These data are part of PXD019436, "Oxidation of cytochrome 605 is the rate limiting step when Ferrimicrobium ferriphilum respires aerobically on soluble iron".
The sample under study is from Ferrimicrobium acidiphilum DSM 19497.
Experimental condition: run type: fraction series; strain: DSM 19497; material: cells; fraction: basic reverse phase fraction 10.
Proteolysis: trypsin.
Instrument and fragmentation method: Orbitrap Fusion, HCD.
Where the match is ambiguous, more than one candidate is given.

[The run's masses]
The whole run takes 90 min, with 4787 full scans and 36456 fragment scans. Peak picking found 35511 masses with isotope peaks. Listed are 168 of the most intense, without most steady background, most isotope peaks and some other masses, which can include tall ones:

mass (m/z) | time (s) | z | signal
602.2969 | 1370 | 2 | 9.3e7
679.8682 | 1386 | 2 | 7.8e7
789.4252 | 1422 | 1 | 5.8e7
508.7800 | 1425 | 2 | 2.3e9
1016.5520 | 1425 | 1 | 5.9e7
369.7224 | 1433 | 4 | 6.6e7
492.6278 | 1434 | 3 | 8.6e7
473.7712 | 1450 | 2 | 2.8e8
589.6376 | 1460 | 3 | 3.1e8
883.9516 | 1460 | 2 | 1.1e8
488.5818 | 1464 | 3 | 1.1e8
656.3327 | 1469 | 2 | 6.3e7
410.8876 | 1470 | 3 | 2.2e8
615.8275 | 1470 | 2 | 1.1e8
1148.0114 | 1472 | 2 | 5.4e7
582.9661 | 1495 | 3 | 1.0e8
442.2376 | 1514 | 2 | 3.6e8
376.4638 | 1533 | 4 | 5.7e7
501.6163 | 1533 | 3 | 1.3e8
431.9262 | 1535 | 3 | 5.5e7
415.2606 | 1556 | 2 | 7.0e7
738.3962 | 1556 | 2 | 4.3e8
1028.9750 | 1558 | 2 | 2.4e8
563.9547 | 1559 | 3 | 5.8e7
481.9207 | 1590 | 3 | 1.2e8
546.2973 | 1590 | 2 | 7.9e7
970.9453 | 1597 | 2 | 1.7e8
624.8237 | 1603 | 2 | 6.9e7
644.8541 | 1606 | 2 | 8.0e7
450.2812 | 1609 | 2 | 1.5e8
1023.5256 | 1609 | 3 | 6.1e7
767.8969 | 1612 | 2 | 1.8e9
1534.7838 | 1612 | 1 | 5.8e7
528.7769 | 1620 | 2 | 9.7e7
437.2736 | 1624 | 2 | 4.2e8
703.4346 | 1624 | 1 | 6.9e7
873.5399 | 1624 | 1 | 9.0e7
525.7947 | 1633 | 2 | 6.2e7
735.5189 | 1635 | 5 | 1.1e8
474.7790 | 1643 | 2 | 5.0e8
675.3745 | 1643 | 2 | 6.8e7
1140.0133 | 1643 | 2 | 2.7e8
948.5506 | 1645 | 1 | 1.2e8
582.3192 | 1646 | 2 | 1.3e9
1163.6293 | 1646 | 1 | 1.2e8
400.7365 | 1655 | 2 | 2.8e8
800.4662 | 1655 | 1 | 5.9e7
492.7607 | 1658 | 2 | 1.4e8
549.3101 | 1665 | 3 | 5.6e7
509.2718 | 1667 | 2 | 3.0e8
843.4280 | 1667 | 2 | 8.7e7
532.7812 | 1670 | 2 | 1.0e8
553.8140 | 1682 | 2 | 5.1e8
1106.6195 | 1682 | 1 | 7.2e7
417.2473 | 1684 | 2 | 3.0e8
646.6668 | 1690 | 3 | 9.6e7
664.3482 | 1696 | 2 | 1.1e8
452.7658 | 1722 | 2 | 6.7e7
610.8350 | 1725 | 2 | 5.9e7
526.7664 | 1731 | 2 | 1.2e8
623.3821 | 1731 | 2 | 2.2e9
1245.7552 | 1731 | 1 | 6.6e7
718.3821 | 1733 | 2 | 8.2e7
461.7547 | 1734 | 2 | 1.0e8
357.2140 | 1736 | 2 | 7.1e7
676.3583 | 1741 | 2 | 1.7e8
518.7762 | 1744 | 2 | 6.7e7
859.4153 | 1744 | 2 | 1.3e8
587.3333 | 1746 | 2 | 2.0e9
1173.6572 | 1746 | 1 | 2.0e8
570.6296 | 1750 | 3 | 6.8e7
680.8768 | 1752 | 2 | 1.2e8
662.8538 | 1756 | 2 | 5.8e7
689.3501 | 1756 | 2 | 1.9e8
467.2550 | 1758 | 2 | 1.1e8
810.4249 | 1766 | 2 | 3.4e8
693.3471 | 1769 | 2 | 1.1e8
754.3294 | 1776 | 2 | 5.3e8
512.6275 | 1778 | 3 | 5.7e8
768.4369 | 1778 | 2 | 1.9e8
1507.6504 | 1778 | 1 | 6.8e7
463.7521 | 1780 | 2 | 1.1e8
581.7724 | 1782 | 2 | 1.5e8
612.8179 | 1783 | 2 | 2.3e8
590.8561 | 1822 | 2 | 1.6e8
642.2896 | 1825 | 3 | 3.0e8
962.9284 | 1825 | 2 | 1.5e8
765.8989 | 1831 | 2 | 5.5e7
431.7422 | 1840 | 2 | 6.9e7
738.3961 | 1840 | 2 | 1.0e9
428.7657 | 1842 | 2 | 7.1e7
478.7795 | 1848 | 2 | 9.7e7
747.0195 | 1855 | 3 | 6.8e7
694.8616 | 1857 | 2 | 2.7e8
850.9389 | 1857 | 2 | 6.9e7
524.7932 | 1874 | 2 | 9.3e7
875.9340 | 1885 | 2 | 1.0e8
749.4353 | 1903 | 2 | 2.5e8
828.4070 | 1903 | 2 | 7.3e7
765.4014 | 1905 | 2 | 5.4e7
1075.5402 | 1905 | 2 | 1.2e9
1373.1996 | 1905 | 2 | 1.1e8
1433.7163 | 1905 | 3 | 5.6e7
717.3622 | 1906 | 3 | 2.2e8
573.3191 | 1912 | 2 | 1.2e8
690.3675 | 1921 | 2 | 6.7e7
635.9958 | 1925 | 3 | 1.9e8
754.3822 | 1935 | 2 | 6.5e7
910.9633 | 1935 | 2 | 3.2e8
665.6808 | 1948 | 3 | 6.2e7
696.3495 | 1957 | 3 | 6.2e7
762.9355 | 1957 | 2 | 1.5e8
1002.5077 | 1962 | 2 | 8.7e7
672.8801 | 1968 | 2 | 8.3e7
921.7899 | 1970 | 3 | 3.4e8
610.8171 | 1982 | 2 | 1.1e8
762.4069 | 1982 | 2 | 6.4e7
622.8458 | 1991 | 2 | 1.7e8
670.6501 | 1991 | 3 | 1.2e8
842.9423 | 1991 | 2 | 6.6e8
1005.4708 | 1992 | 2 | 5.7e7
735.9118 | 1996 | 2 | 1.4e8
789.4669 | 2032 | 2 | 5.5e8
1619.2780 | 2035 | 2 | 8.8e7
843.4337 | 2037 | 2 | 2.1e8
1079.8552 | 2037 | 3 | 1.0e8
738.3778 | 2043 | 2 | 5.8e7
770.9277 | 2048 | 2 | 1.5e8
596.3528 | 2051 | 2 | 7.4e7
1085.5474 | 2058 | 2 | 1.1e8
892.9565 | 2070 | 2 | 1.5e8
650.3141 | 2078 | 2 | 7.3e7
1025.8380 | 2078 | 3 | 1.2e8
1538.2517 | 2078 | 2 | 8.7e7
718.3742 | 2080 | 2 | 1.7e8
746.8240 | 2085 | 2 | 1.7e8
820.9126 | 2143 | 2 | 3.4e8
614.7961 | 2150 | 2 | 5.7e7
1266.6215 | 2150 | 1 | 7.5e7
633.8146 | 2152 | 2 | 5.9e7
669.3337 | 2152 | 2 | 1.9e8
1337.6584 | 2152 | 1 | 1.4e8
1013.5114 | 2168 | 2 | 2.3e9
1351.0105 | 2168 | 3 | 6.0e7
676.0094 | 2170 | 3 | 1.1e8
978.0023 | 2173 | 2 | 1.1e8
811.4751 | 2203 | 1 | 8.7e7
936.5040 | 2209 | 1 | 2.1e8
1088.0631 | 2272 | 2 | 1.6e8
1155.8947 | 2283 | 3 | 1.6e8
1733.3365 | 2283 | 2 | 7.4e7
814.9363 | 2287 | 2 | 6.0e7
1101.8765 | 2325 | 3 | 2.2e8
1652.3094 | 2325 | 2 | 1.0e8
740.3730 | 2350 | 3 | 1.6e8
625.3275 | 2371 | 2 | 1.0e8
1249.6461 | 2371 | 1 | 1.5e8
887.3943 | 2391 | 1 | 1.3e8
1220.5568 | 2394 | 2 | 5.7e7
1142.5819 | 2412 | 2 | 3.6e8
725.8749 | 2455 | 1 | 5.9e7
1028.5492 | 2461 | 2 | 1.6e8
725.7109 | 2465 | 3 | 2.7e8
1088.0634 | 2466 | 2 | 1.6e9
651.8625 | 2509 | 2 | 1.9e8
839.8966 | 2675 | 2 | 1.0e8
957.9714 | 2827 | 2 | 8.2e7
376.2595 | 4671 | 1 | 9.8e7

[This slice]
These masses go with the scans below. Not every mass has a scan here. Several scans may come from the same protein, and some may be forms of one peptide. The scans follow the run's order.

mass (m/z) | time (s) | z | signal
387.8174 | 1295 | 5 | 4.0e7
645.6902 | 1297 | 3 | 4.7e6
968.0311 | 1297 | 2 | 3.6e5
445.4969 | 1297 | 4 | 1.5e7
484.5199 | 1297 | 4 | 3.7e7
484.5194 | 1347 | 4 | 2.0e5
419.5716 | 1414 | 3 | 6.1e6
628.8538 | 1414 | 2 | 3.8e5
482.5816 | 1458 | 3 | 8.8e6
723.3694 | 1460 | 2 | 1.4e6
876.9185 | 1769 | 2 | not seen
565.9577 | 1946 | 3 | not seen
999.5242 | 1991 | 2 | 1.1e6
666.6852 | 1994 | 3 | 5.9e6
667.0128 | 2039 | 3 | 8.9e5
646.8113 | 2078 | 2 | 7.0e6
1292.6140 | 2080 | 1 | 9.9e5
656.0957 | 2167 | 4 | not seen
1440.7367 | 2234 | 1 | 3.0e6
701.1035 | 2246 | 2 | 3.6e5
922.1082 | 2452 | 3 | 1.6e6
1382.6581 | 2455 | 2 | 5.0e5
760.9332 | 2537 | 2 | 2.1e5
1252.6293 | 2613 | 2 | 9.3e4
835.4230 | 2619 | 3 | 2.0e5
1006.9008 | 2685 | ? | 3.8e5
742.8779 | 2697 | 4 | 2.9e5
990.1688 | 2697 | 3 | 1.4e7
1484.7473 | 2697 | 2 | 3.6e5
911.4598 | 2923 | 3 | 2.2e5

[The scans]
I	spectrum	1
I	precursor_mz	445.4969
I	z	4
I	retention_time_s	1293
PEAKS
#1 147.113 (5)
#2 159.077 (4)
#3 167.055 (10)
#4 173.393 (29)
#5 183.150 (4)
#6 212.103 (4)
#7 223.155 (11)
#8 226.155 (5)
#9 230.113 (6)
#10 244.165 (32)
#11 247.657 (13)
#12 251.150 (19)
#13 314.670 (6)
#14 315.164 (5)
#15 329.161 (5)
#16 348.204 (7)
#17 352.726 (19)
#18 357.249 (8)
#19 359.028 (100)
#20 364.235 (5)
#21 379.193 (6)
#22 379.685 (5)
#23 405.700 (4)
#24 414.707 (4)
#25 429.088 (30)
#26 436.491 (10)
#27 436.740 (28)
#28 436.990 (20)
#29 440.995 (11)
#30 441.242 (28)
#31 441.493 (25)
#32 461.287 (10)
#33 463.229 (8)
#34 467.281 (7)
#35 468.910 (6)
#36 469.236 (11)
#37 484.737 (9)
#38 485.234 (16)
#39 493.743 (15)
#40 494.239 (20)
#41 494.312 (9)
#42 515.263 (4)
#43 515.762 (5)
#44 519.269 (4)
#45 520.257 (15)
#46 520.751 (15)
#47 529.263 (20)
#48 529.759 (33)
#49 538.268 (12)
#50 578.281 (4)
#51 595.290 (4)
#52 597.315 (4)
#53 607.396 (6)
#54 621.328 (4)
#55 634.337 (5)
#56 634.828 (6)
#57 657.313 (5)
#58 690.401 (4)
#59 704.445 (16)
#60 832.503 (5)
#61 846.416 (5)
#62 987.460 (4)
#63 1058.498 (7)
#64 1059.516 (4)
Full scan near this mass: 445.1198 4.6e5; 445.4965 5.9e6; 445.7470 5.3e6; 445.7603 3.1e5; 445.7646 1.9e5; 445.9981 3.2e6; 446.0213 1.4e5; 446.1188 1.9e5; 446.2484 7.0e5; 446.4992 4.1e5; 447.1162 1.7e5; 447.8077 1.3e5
Hits: {"QTHGIHTATGAPIHIPK": "99%"}
From: Signal peptidase I (sipT, A0A0D8FXK4)
Peak annotations: 147.113 -> y1, 159.077 -> TG internal, 212.103 -> b2-H2O, 223.155 -> IH-CO internal, 226.155 -> y2-H2O, 230.113 -> b2, 244.165 -> y2, 247.657 -> y4(2+), 251.150 -> IH internal, 329.161 -> b6-NH3(2+), 348.204 -> PIH internal, 352.726 -> y6(2+), 357.249 -> y3, 364.235 -> IHI internal, 379.193 -> b7-H2O(2+), 379.685 -> b7-NH3(2+), 414.707 -> b8-H2O(2+), 440.995 -> prec-H2O(4+), 441.242 -> prec-NH3(4+), 441.493 -> prec-NH3(4+) isotope, 461.287 -> PIHI internal, 467.281 -> y9(2+), 493.743 -> b10-H2O(2+), 494.239 -> b10-NH3(2+), 494.312 -> y4, 519.269 -> b5-H2O, 529.263 -> b11-H2O(2+), 529.759 -> b11-NH3(2+), 538.268 -> b11(2+), 578.281 -> b12-NH3(2+), 607.396 -> y5, 634.828 -> b13-NH3(2+), 657.313 -> b6-NH3, 704.445 -> y6, 832.503 -> y8, 846.416 -> b8, 987.460 -> b10-NH3, 1058.498 -> b11-NH3

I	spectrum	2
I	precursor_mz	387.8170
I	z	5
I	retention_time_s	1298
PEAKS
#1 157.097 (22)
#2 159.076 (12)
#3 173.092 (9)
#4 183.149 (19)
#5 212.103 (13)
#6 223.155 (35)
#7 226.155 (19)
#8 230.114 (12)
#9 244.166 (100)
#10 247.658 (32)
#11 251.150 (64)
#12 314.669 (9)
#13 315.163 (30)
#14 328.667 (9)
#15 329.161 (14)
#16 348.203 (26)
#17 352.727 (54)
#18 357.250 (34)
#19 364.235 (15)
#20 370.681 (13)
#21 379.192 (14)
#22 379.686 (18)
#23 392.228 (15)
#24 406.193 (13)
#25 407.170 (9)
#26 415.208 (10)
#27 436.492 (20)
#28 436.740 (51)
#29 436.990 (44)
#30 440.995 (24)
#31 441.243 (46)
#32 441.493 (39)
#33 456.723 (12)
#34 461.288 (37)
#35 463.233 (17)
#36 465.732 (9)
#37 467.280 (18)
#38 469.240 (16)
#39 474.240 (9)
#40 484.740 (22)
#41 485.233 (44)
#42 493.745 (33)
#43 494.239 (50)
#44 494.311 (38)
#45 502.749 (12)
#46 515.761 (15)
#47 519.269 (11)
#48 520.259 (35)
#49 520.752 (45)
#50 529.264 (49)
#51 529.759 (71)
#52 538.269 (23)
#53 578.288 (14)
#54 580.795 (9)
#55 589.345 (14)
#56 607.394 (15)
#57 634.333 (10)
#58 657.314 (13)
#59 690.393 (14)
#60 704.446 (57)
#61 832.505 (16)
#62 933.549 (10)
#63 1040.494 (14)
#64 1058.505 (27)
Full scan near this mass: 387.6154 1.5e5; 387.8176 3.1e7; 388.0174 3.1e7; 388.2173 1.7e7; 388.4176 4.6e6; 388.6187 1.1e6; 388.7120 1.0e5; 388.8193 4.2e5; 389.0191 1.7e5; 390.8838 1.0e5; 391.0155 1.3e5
Against scan 1, this peptide measures about 156.09 Da heavier. Shared peaks include that scan's y3, y4, y4(2+), y5, y6, y6(2+), y8 and y9(2+).
Hits: {"GVQTHGIHTATGAPIHIPK": "99%"}
From: Signal peptidase I (sipT, A0A0D8FXK4)
Peak annotations: 157.097 -> b2, 212.103 -> ATG-H2O internal, 226.155 -> y2-H2O, 230.114 -> ATG internal, 244.166 -> y2, 247.658 -> y4(2+), 348.203 -> PIH internal, 352.727 -> y6(2+), 357.250 -> y3, 364.235 -> IHI internal, 461.288 -> PIHI internal, 467.280 -> y9(2+), 494.311 -> y4, 580.795 -> b12(2+), 607.394 -> y5, 704.446 -> y6, 832.505 -> y8, 933.549 -> y9

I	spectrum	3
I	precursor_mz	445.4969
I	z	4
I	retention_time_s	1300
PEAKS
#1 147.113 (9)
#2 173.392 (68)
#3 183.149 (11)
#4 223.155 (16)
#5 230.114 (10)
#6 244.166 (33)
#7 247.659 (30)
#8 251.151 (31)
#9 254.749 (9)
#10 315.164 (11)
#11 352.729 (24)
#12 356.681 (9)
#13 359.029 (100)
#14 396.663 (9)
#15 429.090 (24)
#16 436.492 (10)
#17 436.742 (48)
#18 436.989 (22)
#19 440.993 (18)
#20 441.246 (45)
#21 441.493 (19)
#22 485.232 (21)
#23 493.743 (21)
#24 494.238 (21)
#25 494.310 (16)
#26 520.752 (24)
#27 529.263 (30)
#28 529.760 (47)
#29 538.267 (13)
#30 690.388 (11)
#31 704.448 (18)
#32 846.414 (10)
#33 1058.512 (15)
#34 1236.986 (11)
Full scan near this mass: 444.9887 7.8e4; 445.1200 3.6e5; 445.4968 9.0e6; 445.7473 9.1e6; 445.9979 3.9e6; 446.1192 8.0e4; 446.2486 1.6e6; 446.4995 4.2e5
The same precursor as scan 1 and at about the same time. Shared peaks include that scan's b2, b11(2+), y1, y2, y4, y4(2+), y6 and y6(2+).
Hits: {"QTHGIHTATGAPIHIPK": "90%"}
From: Signal peptidase I (sipT, A0A0D8FXK4)
Peak annotations: 147.113 -> y1, 223.155 -> IH-CO internal, 230.114 -> b2, 244.166 -> y2, 247.659 -> y4(2+), 251.151 -> IH internal, 352.729 -> y6(2+), 440.993 -> prec-H2O(4+), 441.246 -> prec-NH3(4+), 441.493 -> prec-NH3(4+) isotope, 493.743 -> b10-H2O(2+), 494.238 -> b10-NH3(2+), 494.310 -> y4, 529.263 -> b11-H2O(2+), 529.760 -> b11-NH3(2+), 538.267 -> b11(2+), 704.448 -> y6, 1058.512 -> b11-NH3

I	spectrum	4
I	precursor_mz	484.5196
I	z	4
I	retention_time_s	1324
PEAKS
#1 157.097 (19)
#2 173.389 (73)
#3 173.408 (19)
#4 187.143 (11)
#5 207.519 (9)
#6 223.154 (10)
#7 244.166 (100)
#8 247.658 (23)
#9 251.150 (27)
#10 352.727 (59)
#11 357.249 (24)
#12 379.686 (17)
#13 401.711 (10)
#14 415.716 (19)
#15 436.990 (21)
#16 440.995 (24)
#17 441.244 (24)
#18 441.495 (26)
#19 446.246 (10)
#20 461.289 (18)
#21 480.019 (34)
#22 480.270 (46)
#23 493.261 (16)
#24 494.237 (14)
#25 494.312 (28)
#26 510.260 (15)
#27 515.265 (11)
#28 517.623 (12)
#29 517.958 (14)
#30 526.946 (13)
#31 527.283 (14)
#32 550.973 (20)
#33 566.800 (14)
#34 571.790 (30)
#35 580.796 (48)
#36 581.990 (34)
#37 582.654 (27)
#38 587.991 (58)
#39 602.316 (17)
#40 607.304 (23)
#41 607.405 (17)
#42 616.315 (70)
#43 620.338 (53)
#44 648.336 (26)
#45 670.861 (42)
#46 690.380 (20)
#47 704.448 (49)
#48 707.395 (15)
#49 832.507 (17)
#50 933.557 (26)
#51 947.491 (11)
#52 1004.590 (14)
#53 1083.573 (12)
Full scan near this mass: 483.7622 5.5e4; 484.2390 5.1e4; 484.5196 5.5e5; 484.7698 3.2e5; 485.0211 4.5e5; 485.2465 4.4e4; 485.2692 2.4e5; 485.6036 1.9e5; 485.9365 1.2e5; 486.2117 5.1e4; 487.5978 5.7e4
Same neutral mass as scan 2, in a different charge state and at about the same time. Recurring here: scan 2's y2, y3, y4, y4(2+), y6, y6(2+), y8 and y9.
Hits: {"GVQTHGIHTATGAPIHIPK": "99%"}
From: Signal peptidase I (sipT, A0A0D8FXK4)
Peak annotations: 157.097 -> b2, 223.154 -> IH-CO internal, 244.166 -> y2, 247.658 -> y4(2+), 251.150 -> IH internal, 352.727 -> y6(2+), 357.249 -> y3, 415.716 -> b8(2+), 461.289 -> PIHI internal, 480.019 -> prec-H2O(4+), 480.270 -> prec-NH3(4+), 494.312 -> y4, 526.946 -> b16(3+), 527.283 -> b16(3+) isotope, 550.973 -> y16(3+), 571.790 -> b12-H2O(2+), 580.796 -> b12(2+), 607.304 -> b13-H2O(2+), 616.315 -> b13(2+), 704.448 -> y6, 832.507 -> y8, 933.557 -> y9, 1004.590 -> y10

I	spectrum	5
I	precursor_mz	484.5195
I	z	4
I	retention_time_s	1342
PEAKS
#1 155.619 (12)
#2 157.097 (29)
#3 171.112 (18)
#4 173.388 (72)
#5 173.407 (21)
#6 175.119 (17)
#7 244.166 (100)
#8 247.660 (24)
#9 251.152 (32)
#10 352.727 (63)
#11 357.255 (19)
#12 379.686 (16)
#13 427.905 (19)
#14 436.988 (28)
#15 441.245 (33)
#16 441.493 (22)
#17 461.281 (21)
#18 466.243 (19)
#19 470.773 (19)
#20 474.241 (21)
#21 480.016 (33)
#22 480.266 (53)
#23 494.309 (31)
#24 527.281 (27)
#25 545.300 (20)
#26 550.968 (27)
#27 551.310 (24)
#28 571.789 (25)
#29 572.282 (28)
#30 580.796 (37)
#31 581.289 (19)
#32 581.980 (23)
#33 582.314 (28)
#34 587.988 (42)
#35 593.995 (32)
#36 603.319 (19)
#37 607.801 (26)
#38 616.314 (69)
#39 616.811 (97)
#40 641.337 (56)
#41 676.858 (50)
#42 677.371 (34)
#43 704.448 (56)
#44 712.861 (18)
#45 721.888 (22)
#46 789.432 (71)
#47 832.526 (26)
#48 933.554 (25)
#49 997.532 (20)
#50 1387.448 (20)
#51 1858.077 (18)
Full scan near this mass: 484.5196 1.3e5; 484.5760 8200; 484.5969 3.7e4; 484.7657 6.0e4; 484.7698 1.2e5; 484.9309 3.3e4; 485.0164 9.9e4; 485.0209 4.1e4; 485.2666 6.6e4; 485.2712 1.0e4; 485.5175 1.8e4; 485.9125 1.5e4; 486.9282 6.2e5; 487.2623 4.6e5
The same neutral mass as scan 2, in a different charge state. Shared peaks include scan 2's b12(2+), y2, y3, y4, y4(2+), y6, y6(2+) and y9.
Hits: {"GVQTHGIHTATGAPIHIPK": "99%"}
From: Signal peptidase I (sipT, A0A0D8FXK4)
Peak annotations: 157.097 -> b2, 171.112 -> GI internal, 244.166 -> y2, 247.660 -> y4(2+), 251.152 -> IH internal, 352.727 -> y6(2+), 357.255 -> y3, 466.243 -> b9(2+), 480.016 -> prec-H2O(4+), 480.266 -> prec-NH3(4+), 494.309 -> y4, 550.968 -> y16(3+), 571.789 -> b12-H2O(2+), 572.282 -> b12-NH3(2+), 580.796 -> b12(2+), 607.801 -> b13-NH3(2+), 616.314 -> b13(2+), 616.811 -> b13(2+) isotope, 704.448 -> y6, 712.861 -> b15-NH3(2+), 933.554 -> y9

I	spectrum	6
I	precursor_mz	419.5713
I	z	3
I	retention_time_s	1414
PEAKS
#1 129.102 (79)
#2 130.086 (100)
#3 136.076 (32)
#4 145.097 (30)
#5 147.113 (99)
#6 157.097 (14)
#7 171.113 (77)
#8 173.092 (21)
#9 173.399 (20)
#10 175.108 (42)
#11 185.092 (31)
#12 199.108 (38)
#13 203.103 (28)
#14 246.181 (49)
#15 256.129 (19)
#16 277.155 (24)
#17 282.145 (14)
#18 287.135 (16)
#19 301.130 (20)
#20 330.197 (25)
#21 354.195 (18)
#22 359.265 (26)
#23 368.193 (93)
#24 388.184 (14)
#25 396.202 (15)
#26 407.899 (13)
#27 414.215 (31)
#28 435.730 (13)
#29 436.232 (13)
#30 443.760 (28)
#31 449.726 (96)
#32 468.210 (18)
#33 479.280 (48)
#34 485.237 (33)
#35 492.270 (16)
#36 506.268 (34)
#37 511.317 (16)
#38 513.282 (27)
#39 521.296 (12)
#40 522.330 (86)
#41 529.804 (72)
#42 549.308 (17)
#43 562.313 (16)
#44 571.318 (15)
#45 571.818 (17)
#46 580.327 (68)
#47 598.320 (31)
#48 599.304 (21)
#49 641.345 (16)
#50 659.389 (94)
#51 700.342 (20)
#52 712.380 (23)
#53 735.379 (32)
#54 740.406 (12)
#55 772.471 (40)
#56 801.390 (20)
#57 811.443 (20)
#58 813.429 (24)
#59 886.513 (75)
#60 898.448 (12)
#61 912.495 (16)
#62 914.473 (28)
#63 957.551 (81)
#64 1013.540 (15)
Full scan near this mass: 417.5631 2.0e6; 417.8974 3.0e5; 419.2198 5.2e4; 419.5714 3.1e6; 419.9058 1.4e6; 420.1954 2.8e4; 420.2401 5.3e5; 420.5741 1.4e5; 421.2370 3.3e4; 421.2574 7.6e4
Hits: {"PTTANIHYLVK": "99%"}
From: Signal peptidase I (sipT, A0A0D8FXK4)
Peak annotations: 129.102 -> y1-H2O, 130.086 -> y1-NH3, 136.076 -> imm. Y, 145.097 -> TA-CO internal, 147.113 -> y1, 171.113 -> a2, 173.092 -> TA internal, 175.108 -> TT-CO internal, 185.092 -> TT-H2O internal, 199.108 -> b2, 203.103 -> TT internal, 246.181 -> y2, 277.155 -> YL internal, 282.145 -> b3-H2O, 287.135 -> TAN internal, 301.130 -> HY internal, 330.197 -> y5(2+), 359.265 -> y3, 368.193 -> b7(2+), 388.184 -> TTAN internal, 414.215 -> IHY internal, 436.232 -> ANIH internal, 443.760 -> y7(2+), 449.726 -> b8(2+), 468.210 -> b5-NH3, 479.280 -> y8(2+), 485.237 -> b5, 506.268 -> b9(2+), 513.282 -> HYLV internal, 521.296 -> y9-NH3(2+), 522.330 -> y4, 529.804 -> y9(2+), 571.318 -> y10-H2O(2+), 571.818 -> y10-NH3(2+), 580.327 -> y10(2+), 598.320 -> b6, 659.389 -> y5, 735.379 -> b7, 772.471 -> y6, 886.513 -> y7, 898.448 -> b8, 957.551 -> y8

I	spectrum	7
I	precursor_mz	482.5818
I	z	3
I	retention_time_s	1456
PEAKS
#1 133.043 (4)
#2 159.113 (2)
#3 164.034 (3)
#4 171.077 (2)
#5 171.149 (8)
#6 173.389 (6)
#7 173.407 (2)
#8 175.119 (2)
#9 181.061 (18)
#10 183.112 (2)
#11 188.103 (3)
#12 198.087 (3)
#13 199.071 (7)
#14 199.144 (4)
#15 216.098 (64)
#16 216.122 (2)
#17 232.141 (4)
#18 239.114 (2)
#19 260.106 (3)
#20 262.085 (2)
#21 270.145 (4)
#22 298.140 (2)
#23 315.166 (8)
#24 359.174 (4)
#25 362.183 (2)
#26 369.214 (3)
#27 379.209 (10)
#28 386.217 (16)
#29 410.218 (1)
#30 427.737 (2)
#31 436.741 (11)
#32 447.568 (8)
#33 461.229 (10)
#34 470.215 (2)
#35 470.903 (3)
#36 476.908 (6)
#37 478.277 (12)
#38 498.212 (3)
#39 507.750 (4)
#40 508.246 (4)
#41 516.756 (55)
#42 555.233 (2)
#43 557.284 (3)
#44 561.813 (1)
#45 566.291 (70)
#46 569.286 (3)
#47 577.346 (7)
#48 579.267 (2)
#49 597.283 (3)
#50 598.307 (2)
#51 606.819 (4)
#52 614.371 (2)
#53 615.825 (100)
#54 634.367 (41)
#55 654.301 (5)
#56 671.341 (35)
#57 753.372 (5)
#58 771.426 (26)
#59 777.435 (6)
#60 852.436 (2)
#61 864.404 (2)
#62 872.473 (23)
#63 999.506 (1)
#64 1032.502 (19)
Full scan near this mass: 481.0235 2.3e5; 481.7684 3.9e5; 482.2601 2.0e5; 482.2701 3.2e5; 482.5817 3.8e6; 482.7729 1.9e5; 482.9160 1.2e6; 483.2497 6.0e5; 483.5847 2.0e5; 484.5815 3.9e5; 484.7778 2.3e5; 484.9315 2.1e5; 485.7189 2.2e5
Hits: {"SQVVC[+57.0215]THGVVFGR": "99%"}
From: a variant or close relative of Uncharacterized protein (FEAC_03980, A0A0D8FWI7)
Peak annotations: 133.043 -> imm. C(cam), 171.149 -> VV-CO internal, 175.119 -> y1, 188.103 -> a2, 198.087 -> b2-H2O, 199.071 -> b2-NH3, 199.144 -> VV internal, 216.098 -> b2, 232.141 -> y2, 239.114 -> TH internal, 260.106 -> VC[+57.0215] internal, 262.085 -> C[+57.0215]T internal, 298.140 -> b3-NH3, 315.166 -> b3, 359.174 -> VVC[+57.0215] internal, 362.183 -> y3-NH3, 379.209 -> y3, 386.217 -> y7(2+), 427.737 -> y8-H2O(2+), 436.741 -> y8(2+), 476.908 -> prec-NH3(3+), 478.277 -> y4, 498.212 -> VC[+57.0215]TH internal, 507.750 -> y9-H2O(2+), 508.246 -> y9-NH3(2+), 516.756 -> y9(2+), 557.284 -> y10-H2O(2+), 566.291 -> y10(2+), 577.346 -> y5, 606.819 -> y11-H2O(2+), 615.825 -> y11(2+), 634.367 -> y6, 671.341 -> y12-NH3(2+), 771.426 -> y7, 872.473 -> y8, 1032.502 -> y9

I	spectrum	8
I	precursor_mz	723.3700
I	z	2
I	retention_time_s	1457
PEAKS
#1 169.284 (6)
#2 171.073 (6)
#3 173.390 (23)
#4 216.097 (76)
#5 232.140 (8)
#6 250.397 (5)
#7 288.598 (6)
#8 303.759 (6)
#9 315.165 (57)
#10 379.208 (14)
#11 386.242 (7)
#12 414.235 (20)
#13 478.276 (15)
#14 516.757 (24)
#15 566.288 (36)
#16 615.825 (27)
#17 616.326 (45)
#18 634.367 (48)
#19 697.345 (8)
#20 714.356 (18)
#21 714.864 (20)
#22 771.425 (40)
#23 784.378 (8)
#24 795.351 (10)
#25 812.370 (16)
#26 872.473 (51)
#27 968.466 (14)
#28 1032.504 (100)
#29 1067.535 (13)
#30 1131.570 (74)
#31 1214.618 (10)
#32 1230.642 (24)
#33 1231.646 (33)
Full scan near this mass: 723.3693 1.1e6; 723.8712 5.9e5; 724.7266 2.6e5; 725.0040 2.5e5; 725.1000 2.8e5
The same neutral mass as scan 7, at another charge and at about the same time. Recurring here: that scan's y4, y6, y7, y8, y9, y9(2+), y10(2+) and y11(2+).
Hits: {"SQVVC[+57.0215]THGVVFGR": "99%"}
From: a variant or close relative of Uncharacterized protein (FEAC_03980, A0A0D8FWI7)
Peak annotations: 216.097 -> b2, 232.140 -> y2, 315.165 -> b3, 379.208 -> y3, 386.242 -> a4, 414.235 -> b4, 478.276 -> y4, 516.757 -> y9(2+), 566.288 -> y10(2+), 615.825 -> y11(2+), 634.367 -> y6, 771.425 -> y7, 784.378 -> a7, 795.351 -> b7-NH3, 812.370 -> b7, 872.473 -> y8, 968.466 -> b9, 1032.504 -> y9, 1067.535 -> b10, 1131.570 -> y10, 1230.642 -> y11, 1231.646 -> y11 isotope

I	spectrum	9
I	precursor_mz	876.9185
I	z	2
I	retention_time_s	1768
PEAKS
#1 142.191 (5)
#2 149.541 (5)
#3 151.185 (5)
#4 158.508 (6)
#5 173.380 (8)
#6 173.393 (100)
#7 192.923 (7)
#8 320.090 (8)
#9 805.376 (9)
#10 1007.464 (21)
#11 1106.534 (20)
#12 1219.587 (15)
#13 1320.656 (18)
Hits: {"GM[+15.9949]DITIVTTAESDAQGK": "90%"}
From: Large ribosomal subunit protein uL5 (rplE, A0A0D8FXN9)
Peak annotations: 320.090 -> b3, 805.376 -> y8, 1007.464 -> y10, 1106.534 -> y11, 1320.656 -> y13

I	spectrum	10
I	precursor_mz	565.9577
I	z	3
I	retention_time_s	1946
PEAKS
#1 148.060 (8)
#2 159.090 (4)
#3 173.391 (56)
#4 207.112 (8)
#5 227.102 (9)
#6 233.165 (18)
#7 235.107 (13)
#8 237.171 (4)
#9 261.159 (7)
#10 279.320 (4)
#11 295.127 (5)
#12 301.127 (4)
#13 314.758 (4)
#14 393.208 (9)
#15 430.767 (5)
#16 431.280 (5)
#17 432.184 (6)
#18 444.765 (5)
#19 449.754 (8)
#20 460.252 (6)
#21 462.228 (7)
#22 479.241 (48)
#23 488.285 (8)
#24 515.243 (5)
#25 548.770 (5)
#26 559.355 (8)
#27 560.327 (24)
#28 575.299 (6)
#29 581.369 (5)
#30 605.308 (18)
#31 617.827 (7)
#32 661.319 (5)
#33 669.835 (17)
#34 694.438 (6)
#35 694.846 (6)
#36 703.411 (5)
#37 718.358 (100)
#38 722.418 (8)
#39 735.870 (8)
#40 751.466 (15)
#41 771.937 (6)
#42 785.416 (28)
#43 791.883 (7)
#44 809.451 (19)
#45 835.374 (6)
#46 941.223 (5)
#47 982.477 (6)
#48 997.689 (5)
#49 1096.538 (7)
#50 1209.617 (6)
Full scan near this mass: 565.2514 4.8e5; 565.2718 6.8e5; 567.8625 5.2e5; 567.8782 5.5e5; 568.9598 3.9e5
Hits: {"IFPEIDYDKIDATR": "99%"}
From: Large ribosomal subunit protein uL5 (rplE, A0A0D8FXN9)
Peak annotations: 233.165 -> a2, 261.159 -> b2, 462.228 -> y4, 479.241 -> y12(3+), 548.770 -> y9(2+), 605.308 -> y10(2+), 617.827 -> b10(2+), 661.319 -> y11-NH3(2+), 669.835 -> y11(2+), 703.411 -> y6, 718.358 -> y12(2+), 791.883 -> y13(2+), 1096.538 -> y9, 1209.617 -> y10

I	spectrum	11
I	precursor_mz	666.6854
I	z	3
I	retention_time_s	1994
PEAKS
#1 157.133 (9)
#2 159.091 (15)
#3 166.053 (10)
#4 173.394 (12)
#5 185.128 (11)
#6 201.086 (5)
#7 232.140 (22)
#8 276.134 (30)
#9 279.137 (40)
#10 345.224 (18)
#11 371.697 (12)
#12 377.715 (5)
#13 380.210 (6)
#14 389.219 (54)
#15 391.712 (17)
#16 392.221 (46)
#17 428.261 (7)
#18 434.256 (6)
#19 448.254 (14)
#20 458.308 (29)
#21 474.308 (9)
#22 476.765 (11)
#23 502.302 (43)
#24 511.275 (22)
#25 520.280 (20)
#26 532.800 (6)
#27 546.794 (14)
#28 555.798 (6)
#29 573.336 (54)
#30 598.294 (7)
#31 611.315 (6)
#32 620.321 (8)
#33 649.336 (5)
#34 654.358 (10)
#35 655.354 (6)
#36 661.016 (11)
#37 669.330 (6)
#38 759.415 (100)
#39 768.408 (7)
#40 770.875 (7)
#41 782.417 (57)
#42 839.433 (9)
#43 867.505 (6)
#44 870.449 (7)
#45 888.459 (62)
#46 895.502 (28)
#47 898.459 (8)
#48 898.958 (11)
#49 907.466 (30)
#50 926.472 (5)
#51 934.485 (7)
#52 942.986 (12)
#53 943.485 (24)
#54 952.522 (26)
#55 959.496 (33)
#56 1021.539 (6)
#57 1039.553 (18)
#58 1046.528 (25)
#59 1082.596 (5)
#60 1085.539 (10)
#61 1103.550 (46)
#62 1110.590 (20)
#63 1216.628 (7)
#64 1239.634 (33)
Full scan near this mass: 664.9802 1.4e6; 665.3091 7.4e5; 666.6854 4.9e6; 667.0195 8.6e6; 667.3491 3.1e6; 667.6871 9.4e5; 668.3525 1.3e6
Hits: {"LASRPEQLGSAEWDLIGR": "99%"}
From: L-glyceraldehyde 3-phosphate reductase (gpr2, A0A0D8FTV8)
Peak annotations: 157.133 -> a2, 159.091 -> imm. W, 185.128 -> b2, 201.086 -> AE internal, 232.140 -> y2, 345.224 -> y3, 371.697 -> y6-NH3(2+), 380.210 -> y6(2+), 391.712 -> b7(2+), 428.261 -> b4, 448.254 -> b8(2+), 458.308 -> y4, 476.765 -> b9(2+), 511.275 -> b10-H2O(2+), 520.280 -> b10(2+), 546.794 -> b11-H2O(2+), 555.798 -> b11(2+), 573.336 -> y5, 611.315 -> b12-H2O(2+), 620.321 -> b12(2+), 654.358 -> b6, 661.016 -> prec-NH3(3+), 759.415 -> y6, 770.875 -> b14(2+), 782.417 -> b7, 867.505 -> a8, 870.449 -> y7-H2O, 888.459 -> y7, 895.502 -> b8, 898.459 -> y16-H2O(2+), 898.958 -> y16-NH3(2+), 907.466 -> y16(2+), 942.986 -> y17(2+), 943.485 -> y17(2+) isotope, 952.522 -> b9, 959.496 -> y8, 1021.539 -> b10-H2O, 1039.553 -> b10, 1046.528 -> y9, 1082.596 -> a11, 1085.539 -> y10-H2O, 1103.550 -> y10, 1110.590 -> b11, 1216.628 -> y11, 1239.634 -> b12

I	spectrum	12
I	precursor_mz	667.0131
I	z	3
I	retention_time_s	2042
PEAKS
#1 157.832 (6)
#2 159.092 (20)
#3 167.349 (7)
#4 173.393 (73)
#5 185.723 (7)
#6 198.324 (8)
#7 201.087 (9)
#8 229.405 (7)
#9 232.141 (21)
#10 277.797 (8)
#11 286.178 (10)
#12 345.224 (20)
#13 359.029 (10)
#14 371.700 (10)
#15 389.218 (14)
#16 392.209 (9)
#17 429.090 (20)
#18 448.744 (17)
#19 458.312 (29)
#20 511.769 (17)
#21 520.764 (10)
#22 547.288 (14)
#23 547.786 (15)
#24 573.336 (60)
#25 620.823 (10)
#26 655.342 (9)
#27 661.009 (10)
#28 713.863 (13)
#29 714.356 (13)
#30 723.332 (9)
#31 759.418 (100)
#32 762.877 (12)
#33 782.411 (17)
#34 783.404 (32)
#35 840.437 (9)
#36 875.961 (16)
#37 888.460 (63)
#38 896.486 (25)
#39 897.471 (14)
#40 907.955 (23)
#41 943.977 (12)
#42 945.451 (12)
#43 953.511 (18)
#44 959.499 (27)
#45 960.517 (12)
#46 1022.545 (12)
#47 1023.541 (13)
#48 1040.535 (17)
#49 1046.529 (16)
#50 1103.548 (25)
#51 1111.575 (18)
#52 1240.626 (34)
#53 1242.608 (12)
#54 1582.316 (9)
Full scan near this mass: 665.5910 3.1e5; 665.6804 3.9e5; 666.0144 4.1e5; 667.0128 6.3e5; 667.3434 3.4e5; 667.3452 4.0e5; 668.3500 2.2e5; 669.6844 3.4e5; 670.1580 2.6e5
Compared with scan 11, this peptide measures about 0.98 Da heavier. Recurring here: that scan's y3, y4, y5, y6, y7, y8, y9 and y10. Moved by the same mass, divided by the ion's charge: that scan's b7 to 783.404, b7(2+) to 392.209, b8 to 896.486, b8(2+) to 448.744, b9 to 953.511.
Hits: {"LASRPEQ[+0.9840]LGSAEWDLIGR": "85%"}
From: L-glyceraldehyde 3-phosphate reductase (gpr2, A0A0D8FTV8)
Peak annotations: 159.092 -> imm. W, 201.087 -> AE internal, 232.141 -> y2, 345.224 -> y3, 371.700 -> y6-NH3(2+), 392.209 -> b7(2+), 448.744 -> b8(2+), 458.312 -> y4, 511.769 -> b10-H2O(2+), 520.764 -> b10(2+), 547.288 -> b11-H2O(2+), 547.786 -> b11-NH3(2+), 573.336 -> y5, 620.823 -> b12(2+), 661.009 -> prec-H2O(3+), 713.863 -> b13(2+), 759.418 -> y6, 783.404 -> b7, 888.460 -> y7, 896.486 -> b8, 907.955 -> y16(2+), 953.511 -> b9, 959.499 -> y8, 1022.545 -> b10-H2O, 1023.541 -> b10-H2O isotope, 1040.535 -> b10, 1046.529 -> y9, 1103.548 -> y10, 1111.575 -> b11, 1240.626 -> b12

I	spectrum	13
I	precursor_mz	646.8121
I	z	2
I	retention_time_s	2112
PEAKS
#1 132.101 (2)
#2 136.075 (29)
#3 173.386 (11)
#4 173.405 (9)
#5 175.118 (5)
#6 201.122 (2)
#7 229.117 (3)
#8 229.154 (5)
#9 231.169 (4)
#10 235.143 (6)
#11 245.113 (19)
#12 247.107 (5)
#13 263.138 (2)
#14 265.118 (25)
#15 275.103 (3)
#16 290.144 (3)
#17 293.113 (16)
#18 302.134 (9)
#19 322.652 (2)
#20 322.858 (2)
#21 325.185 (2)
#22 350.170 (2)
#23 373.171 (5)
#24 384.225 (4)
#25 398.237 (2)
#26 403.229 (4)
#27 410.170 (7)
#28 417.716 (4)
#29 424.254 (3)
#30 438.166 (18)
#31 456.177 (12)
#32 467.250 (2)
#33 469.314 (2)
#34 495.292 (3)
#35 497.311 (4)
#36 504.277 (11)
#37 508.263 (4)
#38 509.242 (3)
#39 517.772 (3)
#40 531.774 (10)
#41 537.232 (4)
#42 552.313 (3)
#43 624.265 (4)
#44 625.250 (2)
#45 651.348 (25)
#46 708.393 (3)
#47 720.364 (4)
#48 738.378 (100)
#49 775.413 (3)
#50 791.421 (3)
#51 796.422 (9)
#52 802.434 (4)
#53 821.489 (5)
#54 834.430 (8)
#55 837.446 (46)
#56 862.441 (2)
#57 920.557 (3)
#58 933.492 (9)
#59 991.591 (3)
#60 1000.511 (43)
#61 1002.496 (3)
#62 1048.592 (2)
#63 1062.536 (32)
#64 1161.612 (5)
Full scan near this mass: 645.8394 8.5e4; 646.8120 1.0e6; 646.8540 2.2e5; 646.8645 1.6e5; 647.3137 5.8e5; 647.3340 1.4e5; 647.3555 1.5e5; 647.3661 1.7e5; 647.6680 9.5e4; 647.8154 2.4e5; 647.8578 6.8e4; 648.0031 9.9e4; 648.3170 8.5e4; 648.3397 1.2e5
Hits: {"EYYVSFTLDR": "99%"}
From: Succinate--CoA ligase [ADP-forming] subunit beta (sucC, A0A0D8FTE7)
Peak annotations: 136.075 -> imm. Y, 175.118 -> y1, 201.122 -> LD-CO internal, 229.117 -> LD internal, 235.143 -> YV-CO internal, 263.138 -> YV internal, 265.118 -> a2, 275.103 -> b2-H2O, 290.144 -> y2, 293.113 -> b2, 350.170 -> YVS internal, 403.229 -> y3, 438.166 -> b3-H2O, 456.177 -> b3, 504.277 -> y4, 537.232 -> b4-H2O, 624.265 -> b5-H2O, 651.348 -> y5, 720.364 -> y6-H2O, 738.378 -> y6, 837.446 -> y7, 1000.511 -> y8

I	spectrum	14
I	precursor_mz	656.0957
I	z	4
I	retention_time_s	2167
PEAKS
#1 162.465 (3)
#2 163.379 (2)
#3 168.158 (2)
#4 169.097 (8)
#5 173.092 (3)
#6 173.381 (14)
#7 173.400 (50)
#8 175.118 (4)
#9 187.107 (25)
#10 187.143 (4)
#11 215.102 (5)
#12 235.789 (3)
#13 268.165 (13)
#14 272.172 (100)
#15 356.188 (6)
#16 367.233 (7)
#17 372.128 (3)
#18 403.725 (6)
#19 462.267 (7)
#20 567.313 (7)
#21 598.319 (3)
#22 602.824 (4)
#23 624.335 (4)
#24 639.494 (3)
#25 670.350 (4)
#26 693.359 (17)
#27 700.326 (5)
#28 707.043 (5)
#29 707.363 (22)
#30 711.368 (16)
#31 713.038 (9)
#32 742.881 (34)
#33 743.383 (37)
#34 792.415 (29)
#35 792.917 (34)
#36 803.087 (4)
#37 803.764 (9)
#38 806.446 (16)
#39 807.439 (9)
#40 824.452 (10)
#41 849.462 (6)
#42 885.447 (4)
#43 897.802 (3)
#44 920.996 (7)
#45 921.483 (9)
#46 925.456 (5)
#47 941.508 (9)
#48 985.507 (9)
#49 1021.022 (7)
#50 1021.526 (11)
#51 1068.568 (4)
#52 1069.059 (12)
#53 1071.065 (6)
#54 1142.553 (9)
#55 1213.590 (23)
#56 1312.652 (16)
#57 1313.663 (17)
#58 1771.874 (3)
Hits: {"DVPAVVAEGSIVATSFHPEISKDPR": "99%"}
From: Pyridoxal 5'-phosphate synthase subunit PdxT (pdxT, A0A0D8FXA7)
Peak annotations: 175.118 -> y1, 187.107 -> a2, 215.102 -> b2, 268.165 -> VPA internal, 272.172 -> y2, 367.233 -> VPAV internal, 567.313 -> PAVVAE internal, 707.363 -> y12(2+), 742.881 -> y13(2+), 743.383 -> y13(2+) isotope, 792.415 -> y14(2+), 792.917 -> y14(2+) isotope, 803.087 -> y23(3+), 920.996 -> y17(2+), 925.456 -> b10, 941.508 -> y8, 985.507 -> y18(2+), 1021.022 -> y19(2+), 1021.526 -> y19(2+) isotope, 1312.652 -> y11, 1313.663 -> y11 isotope

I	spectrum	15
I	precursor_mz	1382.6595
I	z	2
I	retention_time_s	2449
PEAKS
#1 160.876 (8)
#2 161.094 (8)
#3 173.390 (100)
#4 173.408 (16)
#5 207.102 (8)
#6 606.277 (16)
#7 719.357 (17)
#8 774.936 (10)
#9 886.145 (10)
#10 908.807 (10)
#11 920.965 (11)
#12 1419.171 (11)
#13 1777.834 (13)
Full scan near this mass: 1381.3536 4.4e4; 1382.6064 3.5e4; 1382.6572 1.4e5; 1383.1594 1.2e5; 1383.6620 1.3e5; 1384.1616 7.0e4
Hits: {"AANFLDLGGGAGADAM[+15.9949]ANALEVINTDEK": "60%"}
From: Succinate--CoA ligase [ADP-forming] subunit beta (sucC, A0A0D8FTE7), if the peptide is right
Peak annotations: 606.277 -> y5, 719.357 -> y6, 1777.834 -> y17

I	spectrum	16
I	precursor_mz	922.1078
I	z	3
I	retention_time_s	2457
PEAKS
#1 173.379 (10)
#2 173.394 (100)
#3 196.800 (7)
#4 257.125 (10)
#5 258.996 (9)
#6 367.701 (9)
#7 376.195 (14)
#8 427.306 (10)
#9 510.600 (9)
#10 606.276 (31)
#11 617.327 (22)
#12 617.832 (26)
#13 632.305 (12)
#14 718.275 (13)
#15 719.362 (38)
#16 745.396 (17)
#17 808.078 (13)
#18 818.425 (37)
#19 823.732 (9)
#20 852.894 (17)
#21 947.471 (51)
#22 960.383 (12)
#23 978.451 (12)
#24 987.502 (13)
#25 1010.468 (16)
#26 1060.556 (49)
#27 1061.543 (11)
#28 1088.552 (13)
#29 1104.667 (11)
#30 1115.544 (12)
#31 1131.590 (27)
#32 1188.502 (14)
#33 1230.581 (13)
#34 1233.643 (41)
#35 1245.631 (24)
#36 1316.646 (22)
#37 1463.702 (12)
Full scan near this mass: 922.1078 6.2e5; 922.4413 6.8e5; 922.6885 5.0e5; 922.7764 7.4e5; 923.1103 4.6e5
Hits: {"AANFLDLGGGAGADAM[+15.9949]ANALEVINTDEK": "99%"}
From: Succinate--CoA ligase [ADP-forming] subunit beta (sucC, A0A0D8FTE7)
Peak annotations: 257.125 -> b3, 606.276 -> y5, 632.305 -> b6, 719.362 -> y6, 745.396 -> b7, 818.425 -> y7, 947.471 -> y8, 987.502 -> b11, 1010.468 -> y21(2+), 1060.556 -> y9, 1115.544 -> b13, 1131.590 -> y10, 1230.581 -> b14, 1245.631 -> y11, 1463.702 -> y13

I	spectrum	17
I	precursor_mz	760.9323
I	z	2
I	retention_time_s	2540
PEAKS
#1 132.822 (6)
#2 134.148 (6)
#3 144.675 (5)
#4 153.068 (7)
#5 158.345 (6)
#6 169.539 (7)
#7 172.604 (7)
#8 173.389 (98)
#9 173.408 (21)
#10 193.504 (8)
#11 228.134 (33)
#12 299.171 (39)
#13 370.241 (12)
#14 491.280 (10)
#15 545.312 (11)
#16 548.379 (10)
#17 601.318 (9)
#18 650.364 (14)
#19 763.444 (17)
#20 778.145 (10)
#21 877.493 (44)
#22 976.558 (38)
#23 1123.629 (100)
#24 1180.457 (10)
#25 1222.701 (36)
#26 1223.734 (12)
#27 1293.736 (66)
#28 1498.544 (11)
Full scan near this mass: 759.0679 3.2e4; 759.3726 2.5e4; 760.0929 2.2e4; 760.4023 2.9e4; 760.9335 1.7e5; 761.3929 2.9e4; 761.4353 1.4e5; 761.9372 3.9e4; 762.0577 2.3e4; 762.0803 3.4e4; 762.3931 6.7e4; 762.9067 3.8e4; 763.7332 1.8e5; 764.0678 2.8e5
Hits: {"VQAVFVNIFGGITR": "99%"}
From: Succinate--CoA ligase [ADP-forming] subunit beta (sucC, A0A0D8FTE7)
Peak annotations: 228.134 -> b2, 299.171 -> b3, 545.312 -> b5, 650.364 -> y6, 763.444 -> y7, 877.493 -> y8, 976.558 -> y9, 1123.629 -> y10, 1222.701 -> y11, 1293.736 -> y12

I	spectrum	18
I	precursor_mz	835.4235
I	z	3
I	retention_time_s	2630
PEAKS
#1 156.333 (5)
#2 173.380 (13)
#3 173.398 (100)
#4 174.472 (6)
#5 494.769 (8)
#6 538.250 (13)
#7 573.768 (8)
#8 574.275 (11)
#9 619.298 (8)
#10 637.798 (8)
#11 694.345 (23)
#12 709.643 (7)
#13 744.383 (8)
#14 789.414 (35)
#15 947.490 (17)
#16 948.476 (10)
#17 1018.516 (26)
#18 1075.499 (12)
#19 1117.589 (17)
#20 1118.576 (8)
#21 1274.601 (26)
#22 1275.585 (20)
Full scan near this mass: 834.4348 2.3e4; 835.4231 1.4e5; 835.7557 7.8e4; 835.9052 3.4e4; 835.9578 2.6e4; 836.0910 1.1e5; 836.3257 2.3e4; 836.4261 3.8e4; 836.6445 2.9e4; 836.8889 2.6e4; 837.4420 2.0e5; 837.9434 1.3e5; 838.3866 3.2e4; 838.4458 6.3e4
Hits: {"PLEGFTETEAAQLVASAGIEEVSR": "90%"}
From: Succinate--CoA ligase [ADP-forming] subunit beta (sucC, A0A0D8FTE7)
Peak annotations: 619.298 -> y5, 789.414 -> y7, 947.490 -> y9, 1018.516 -> y10, 1075.499 -> b10, 1117.589 -> y11, 1274.601 -> b12

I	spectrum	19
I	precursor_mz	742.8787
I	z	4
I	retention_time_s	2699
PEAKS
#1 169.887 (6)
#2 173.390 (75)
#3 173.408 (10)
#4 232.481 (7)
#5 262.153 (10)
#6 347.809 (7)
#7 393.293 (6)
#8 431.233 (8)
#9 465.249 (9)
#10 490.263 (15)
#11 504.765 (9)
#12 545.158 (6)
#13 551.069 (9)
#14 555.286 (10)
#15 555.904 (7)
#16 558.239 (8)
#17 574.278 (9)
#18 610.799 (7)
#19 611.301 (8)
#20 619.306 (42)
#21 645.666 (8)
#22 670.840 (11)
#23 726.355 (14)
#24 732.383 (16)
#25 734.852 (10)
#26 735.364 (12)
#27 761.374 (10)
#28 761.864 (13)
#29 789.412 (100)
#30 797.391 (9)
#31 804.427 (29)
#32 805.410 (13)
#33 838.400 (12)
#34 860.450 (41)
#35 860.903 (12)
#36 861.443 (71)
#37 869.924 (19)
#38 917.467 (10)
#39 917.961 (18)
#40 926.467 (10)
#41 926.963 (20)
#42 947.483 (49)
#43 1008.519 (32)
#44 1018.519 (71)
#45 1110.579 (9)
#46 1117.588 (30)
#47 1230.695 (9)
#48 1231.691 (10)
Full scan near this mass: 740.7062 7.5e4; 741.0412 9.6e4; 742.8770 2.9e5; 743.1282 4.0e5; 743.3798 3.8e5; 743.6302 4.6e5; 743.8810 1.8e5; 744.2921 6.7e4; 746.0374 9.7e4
Compared with scan 18, the neutral mass is about 464.24 Da heavier. The peaks in common include scan 18's y5, y7, y9, y10 and y11.
Hits: {"VHIDPLEGFTETEAAQLVASAGIEEVSR": "99%"}
From: Succinate--CoA ligase [ADP-forming] subunit beta (sucC, A0A0D8FTE7)
Peak annotations: 262.153 -> y2, 431.233 -> b8(2+), 465.249 -> b4, 490.263 -> y4, 504.765 -> b9(2+), 555.286 -> b10(2+), 610.799 -> b11-H2O(2+), 611.301 -> b11-H2O(2+) isotope, 619.306 -> y5, 732.383 -> y6, 734.852 -> b13(2+), 761.374 -> b14-H2O(2+), 789.412 -> y7, 804.427 -> b7, 860.450 -> y8, 861.443 -> b8, 869.924 -> b16(2+), 917.467 -> b17-H2O(2+), 926.467 -> b17(2+), 926.963 -> b17(2+) isotope, 947.483 -> y9, 1008.519 -> b9, 1018.519 -> y10, 1117.588 -> y11

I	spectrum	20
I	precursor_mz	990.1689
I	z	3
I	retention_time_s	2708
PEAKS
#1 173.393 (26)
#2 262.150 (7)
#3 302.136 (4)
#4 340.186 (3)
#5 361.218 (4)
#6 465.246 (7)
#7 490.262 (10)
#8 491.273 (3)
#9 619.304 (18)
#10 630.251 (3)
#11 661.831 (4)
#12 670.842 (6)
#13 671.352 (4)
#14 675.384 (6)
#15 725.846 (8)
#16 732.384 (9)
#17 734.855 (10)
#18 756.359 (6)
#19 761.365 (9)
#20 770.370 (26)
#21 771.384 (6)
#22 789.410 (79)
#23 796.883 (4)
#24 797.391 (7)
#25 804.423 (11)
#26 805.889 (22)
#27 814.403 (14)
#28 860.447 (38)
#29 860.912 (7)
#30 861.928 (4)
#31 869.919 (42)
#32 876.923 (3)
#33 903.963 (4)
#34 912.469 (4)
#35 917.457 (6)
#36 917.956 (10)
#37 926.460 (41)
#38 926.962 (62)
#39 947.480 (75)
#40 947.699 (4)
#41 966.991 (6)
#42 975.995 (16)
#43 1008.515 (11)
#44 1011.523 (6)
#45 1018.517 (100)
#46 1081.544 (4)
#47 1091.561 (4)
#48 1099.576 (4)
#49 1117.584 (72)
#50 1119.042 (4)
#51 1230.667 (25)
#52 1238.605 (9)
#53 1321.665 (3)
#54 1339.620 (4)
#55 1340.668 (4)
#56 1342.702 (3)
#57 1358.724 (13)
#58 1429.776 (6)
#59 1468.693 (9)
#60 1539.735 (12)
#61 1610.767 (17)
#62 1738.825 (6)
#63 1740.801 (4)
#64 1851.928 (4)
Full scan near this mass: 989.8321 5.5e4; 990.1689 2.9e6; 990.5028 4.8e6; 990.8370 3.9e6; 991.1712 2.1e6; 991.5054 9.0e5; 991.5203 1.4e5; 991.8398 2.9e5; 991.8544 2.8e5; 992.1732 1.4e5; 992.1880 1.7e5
Same neutral mass as scan 19, in a different charge state and at about the same time. Shared peaks include that scan's y4, y5, y6, y7, y8, y9, y10 and y11.
Hits: {"VHIDPLEGFTETEAAQLVASAGIEEVSR": "99%"}
From: Succinate--CoA ligase [ADP-forming] subunit beta (sucC, A0A0D8FTE7)
Peak annotations: 262.150 -> y2, 302.136 -> TEA internal, 340.186 -> PLE internal, 361.218 -> y3, 465.246 -> b4, 490.262 -> y4, 619.304 -> y5, 671.352 -> y13-NH3(2+), 675.384 -> b6, 725.846 -> b13-H2O(2+), 732.384 -> y6, 734.855 -> b13(2+), 761.365 -> b14-H2O(2+), 770.370 -> b14(2+), 789.410 -> y7, 796.883 -> b15-H2O(2+), 797.391 -> b15-H2O(2+) isotope, 804.423 -> b7, 805.889 -> b15(2+), 860.447 -> y8, 860.912 -> b16-H2O(2+), 869.919 -> b16(2+), 917.457 -> b17-H2O(2+), 917.956 -> b17-NH3(2+), 926.460 -> b17(2+), 926.962 -> b17(2+) isotope, 947.480 -> y9, 966.991 -> b18-H2O(2+), 975.995 -> b18(2+), 1008.515 -> b9, 1011.523 -> b19(2+), 1018.517 -> y10, 1081.544 -> b21-H2O(2+), 1091.561 -> b10-H2O, 1099.576 -> y11-H2O, 1117.584 -> y11, 1230.667 -> y12, 1238.605 -> b11, 1358.724 -> y13, 1429.776 -> y14, 1468.693 -> b13, 1539.735 -> b14, 1610.767 -> b15, 1738.825 -> b16, 1851.928 -> b17

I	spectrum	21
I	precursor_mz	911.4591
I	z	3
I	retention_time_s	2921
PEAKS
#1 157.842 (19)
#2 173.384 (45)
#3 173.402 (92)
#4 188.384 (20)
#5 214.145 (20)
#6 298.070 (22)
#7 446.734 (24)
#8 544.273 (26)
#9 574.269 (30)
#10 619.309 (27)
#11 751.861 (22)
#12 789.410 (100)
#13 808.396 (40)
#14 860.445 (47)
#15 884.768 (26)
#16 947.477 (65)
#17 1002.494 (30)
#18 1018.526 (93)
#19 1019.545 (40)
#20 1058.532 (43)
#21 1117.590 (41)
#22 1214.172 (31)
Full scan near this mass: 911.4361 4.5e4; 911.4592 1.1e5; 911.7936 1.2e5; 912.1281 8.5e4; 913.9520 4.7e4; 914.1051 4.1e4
Compared with scan 18, the neutral mass is about 228.11 Da heavier. Recurring here: that scan's y5, y7, y9, y10 and y11.
Hits: {"IDPLEGFTETEAAQLVASAGIEEVSR": "90%"}
From: Succinate--CoA ligase [ADP-forming] subunit beta (sucC, A0A0D8FTE7)
Peak annotations: 619.309 -> y5, 789.410 -> y7, 860.445 -> y8, 947.477 -> y9, 1002.494 -> b9, 1018.526 -> y10, 1117.590 -> y11

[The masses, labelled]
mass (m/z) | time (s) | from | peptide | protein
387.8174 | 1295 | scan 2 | GVQTHGIHTATGAPIHIPK | sipT
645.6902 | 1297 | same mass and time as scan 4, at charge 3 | GVQTHGIHTATGAPIHIPK | sipT
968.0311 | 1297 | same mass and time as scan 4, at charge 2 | GVQTHGIHTATGAPIHIPK | sipT
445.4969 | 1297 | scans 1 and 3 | QTHGIHTATGAPIHIPK | sipT
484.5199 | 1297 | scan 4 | GVQTHGIHTATGAPIHIPK | sipT
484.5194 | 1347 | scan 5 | GVQTHGIHTATGAPIHIPK | sipT
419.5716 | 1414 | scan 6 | PTTANIHYLVK | sipT
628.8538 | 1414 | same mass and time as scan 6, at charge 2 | PTTANIHYLVK | sipT
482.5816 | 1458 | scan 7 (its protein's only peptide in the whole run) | SQVVC[+57.0215]THGVVFGR | a variant or close relative of Uncharacterized protein (A0A0D8FWI7) (rests on one peptide)
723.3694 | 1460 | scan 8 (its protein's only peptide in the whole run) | SQVVC[+57.0215]THGVVFGR | a variant or close relative of Uncharacterized protein (A0A0D8FWI7) (rests on one peptide)
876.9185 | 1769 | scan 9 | GM[+15.9949]DITIVTTAESDAQGK | rplE
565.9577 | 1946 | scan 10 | IFPEIDYDKIDATR | rplE
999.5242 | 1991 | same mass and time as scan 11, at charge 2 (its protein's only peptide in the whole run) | LASRPEQLGSAEWDLIGR | gpr2 (rests on one peptide)
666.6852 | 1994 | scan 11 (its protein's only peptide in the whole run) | LASRPEQLGSAEWDLIGR | gpr2 (rests on one peptide)
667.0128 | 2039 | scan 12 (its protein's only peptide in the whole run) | LASRPEQ[+0.9840]LGSAEWDLIGR | gpr2 (rests on one peptide)
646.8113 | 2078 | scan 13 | EYYVSFTLDR | sucC
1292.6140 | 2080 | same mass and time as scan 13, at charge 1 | EYYVSFTLDR | sucC
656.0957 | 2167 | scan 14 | DVPAVVAEGSIVATSFHPEISKDPR | pdxT
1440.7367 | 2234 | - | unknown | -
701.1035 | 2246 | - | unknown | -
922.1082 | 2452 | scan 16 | AANFLDLGGGAGADAM[+15.9949]ANALEVINTDEK | sucC
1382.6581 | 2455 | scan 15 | AANFLDLGGGAGADAM[+15.9949]ANALEVINTDEK (uncertain) | sucC, if the peptide is right
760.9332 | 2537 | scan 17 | VQAVFVNIFGGITR | sucC
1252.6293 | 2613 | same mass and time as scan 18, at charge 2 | PLEGFTETEAAQLVASAGIEEVSR | sucC
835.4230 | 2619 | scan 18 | PLEGFTETEAAQLVASAGIEEVSR | sucC
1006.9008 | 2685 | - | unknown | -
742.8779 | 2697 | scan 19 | VHIDPLEGFTETEAAQLVASAGIEEVSR | sucC
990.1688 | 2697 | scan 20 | VHIDPLEGFTETEAAQLVASAGIEEVSR | sucC
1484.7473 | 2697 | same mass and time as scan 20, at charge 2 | VHIDPLEGFTETEAAQLVASAGIEEVSR | sucC
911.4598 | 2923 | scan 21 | IDPLEGFTETEAAQLVASAGIEEVSR | sucC

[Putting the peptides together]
- Scans 1, 2, 3, 4, 5 and 6: 3 peptides of Signal peptidase I (sipT, A0A0D8FXK4). These scans cover residues 91-101 and 133-151 of its 195 residues.
- Scans 9 and 10: 2 peptides of Large ribosomal subunit protein uL5 (rplE, A0A0D8FXN9). These scans cover residues 144-174 of its 189 residues.
- Scans 13, 16, 17, 18, 19, 20 and 21: 6 peptides of Succinate--CoA ligase [ADP-forming] subunit beta (sucC, A0A0D8FTE7). These scans cover residues 99-108, 139-166 and 275-316 of its 383 residues. Scan 15 may belong here too.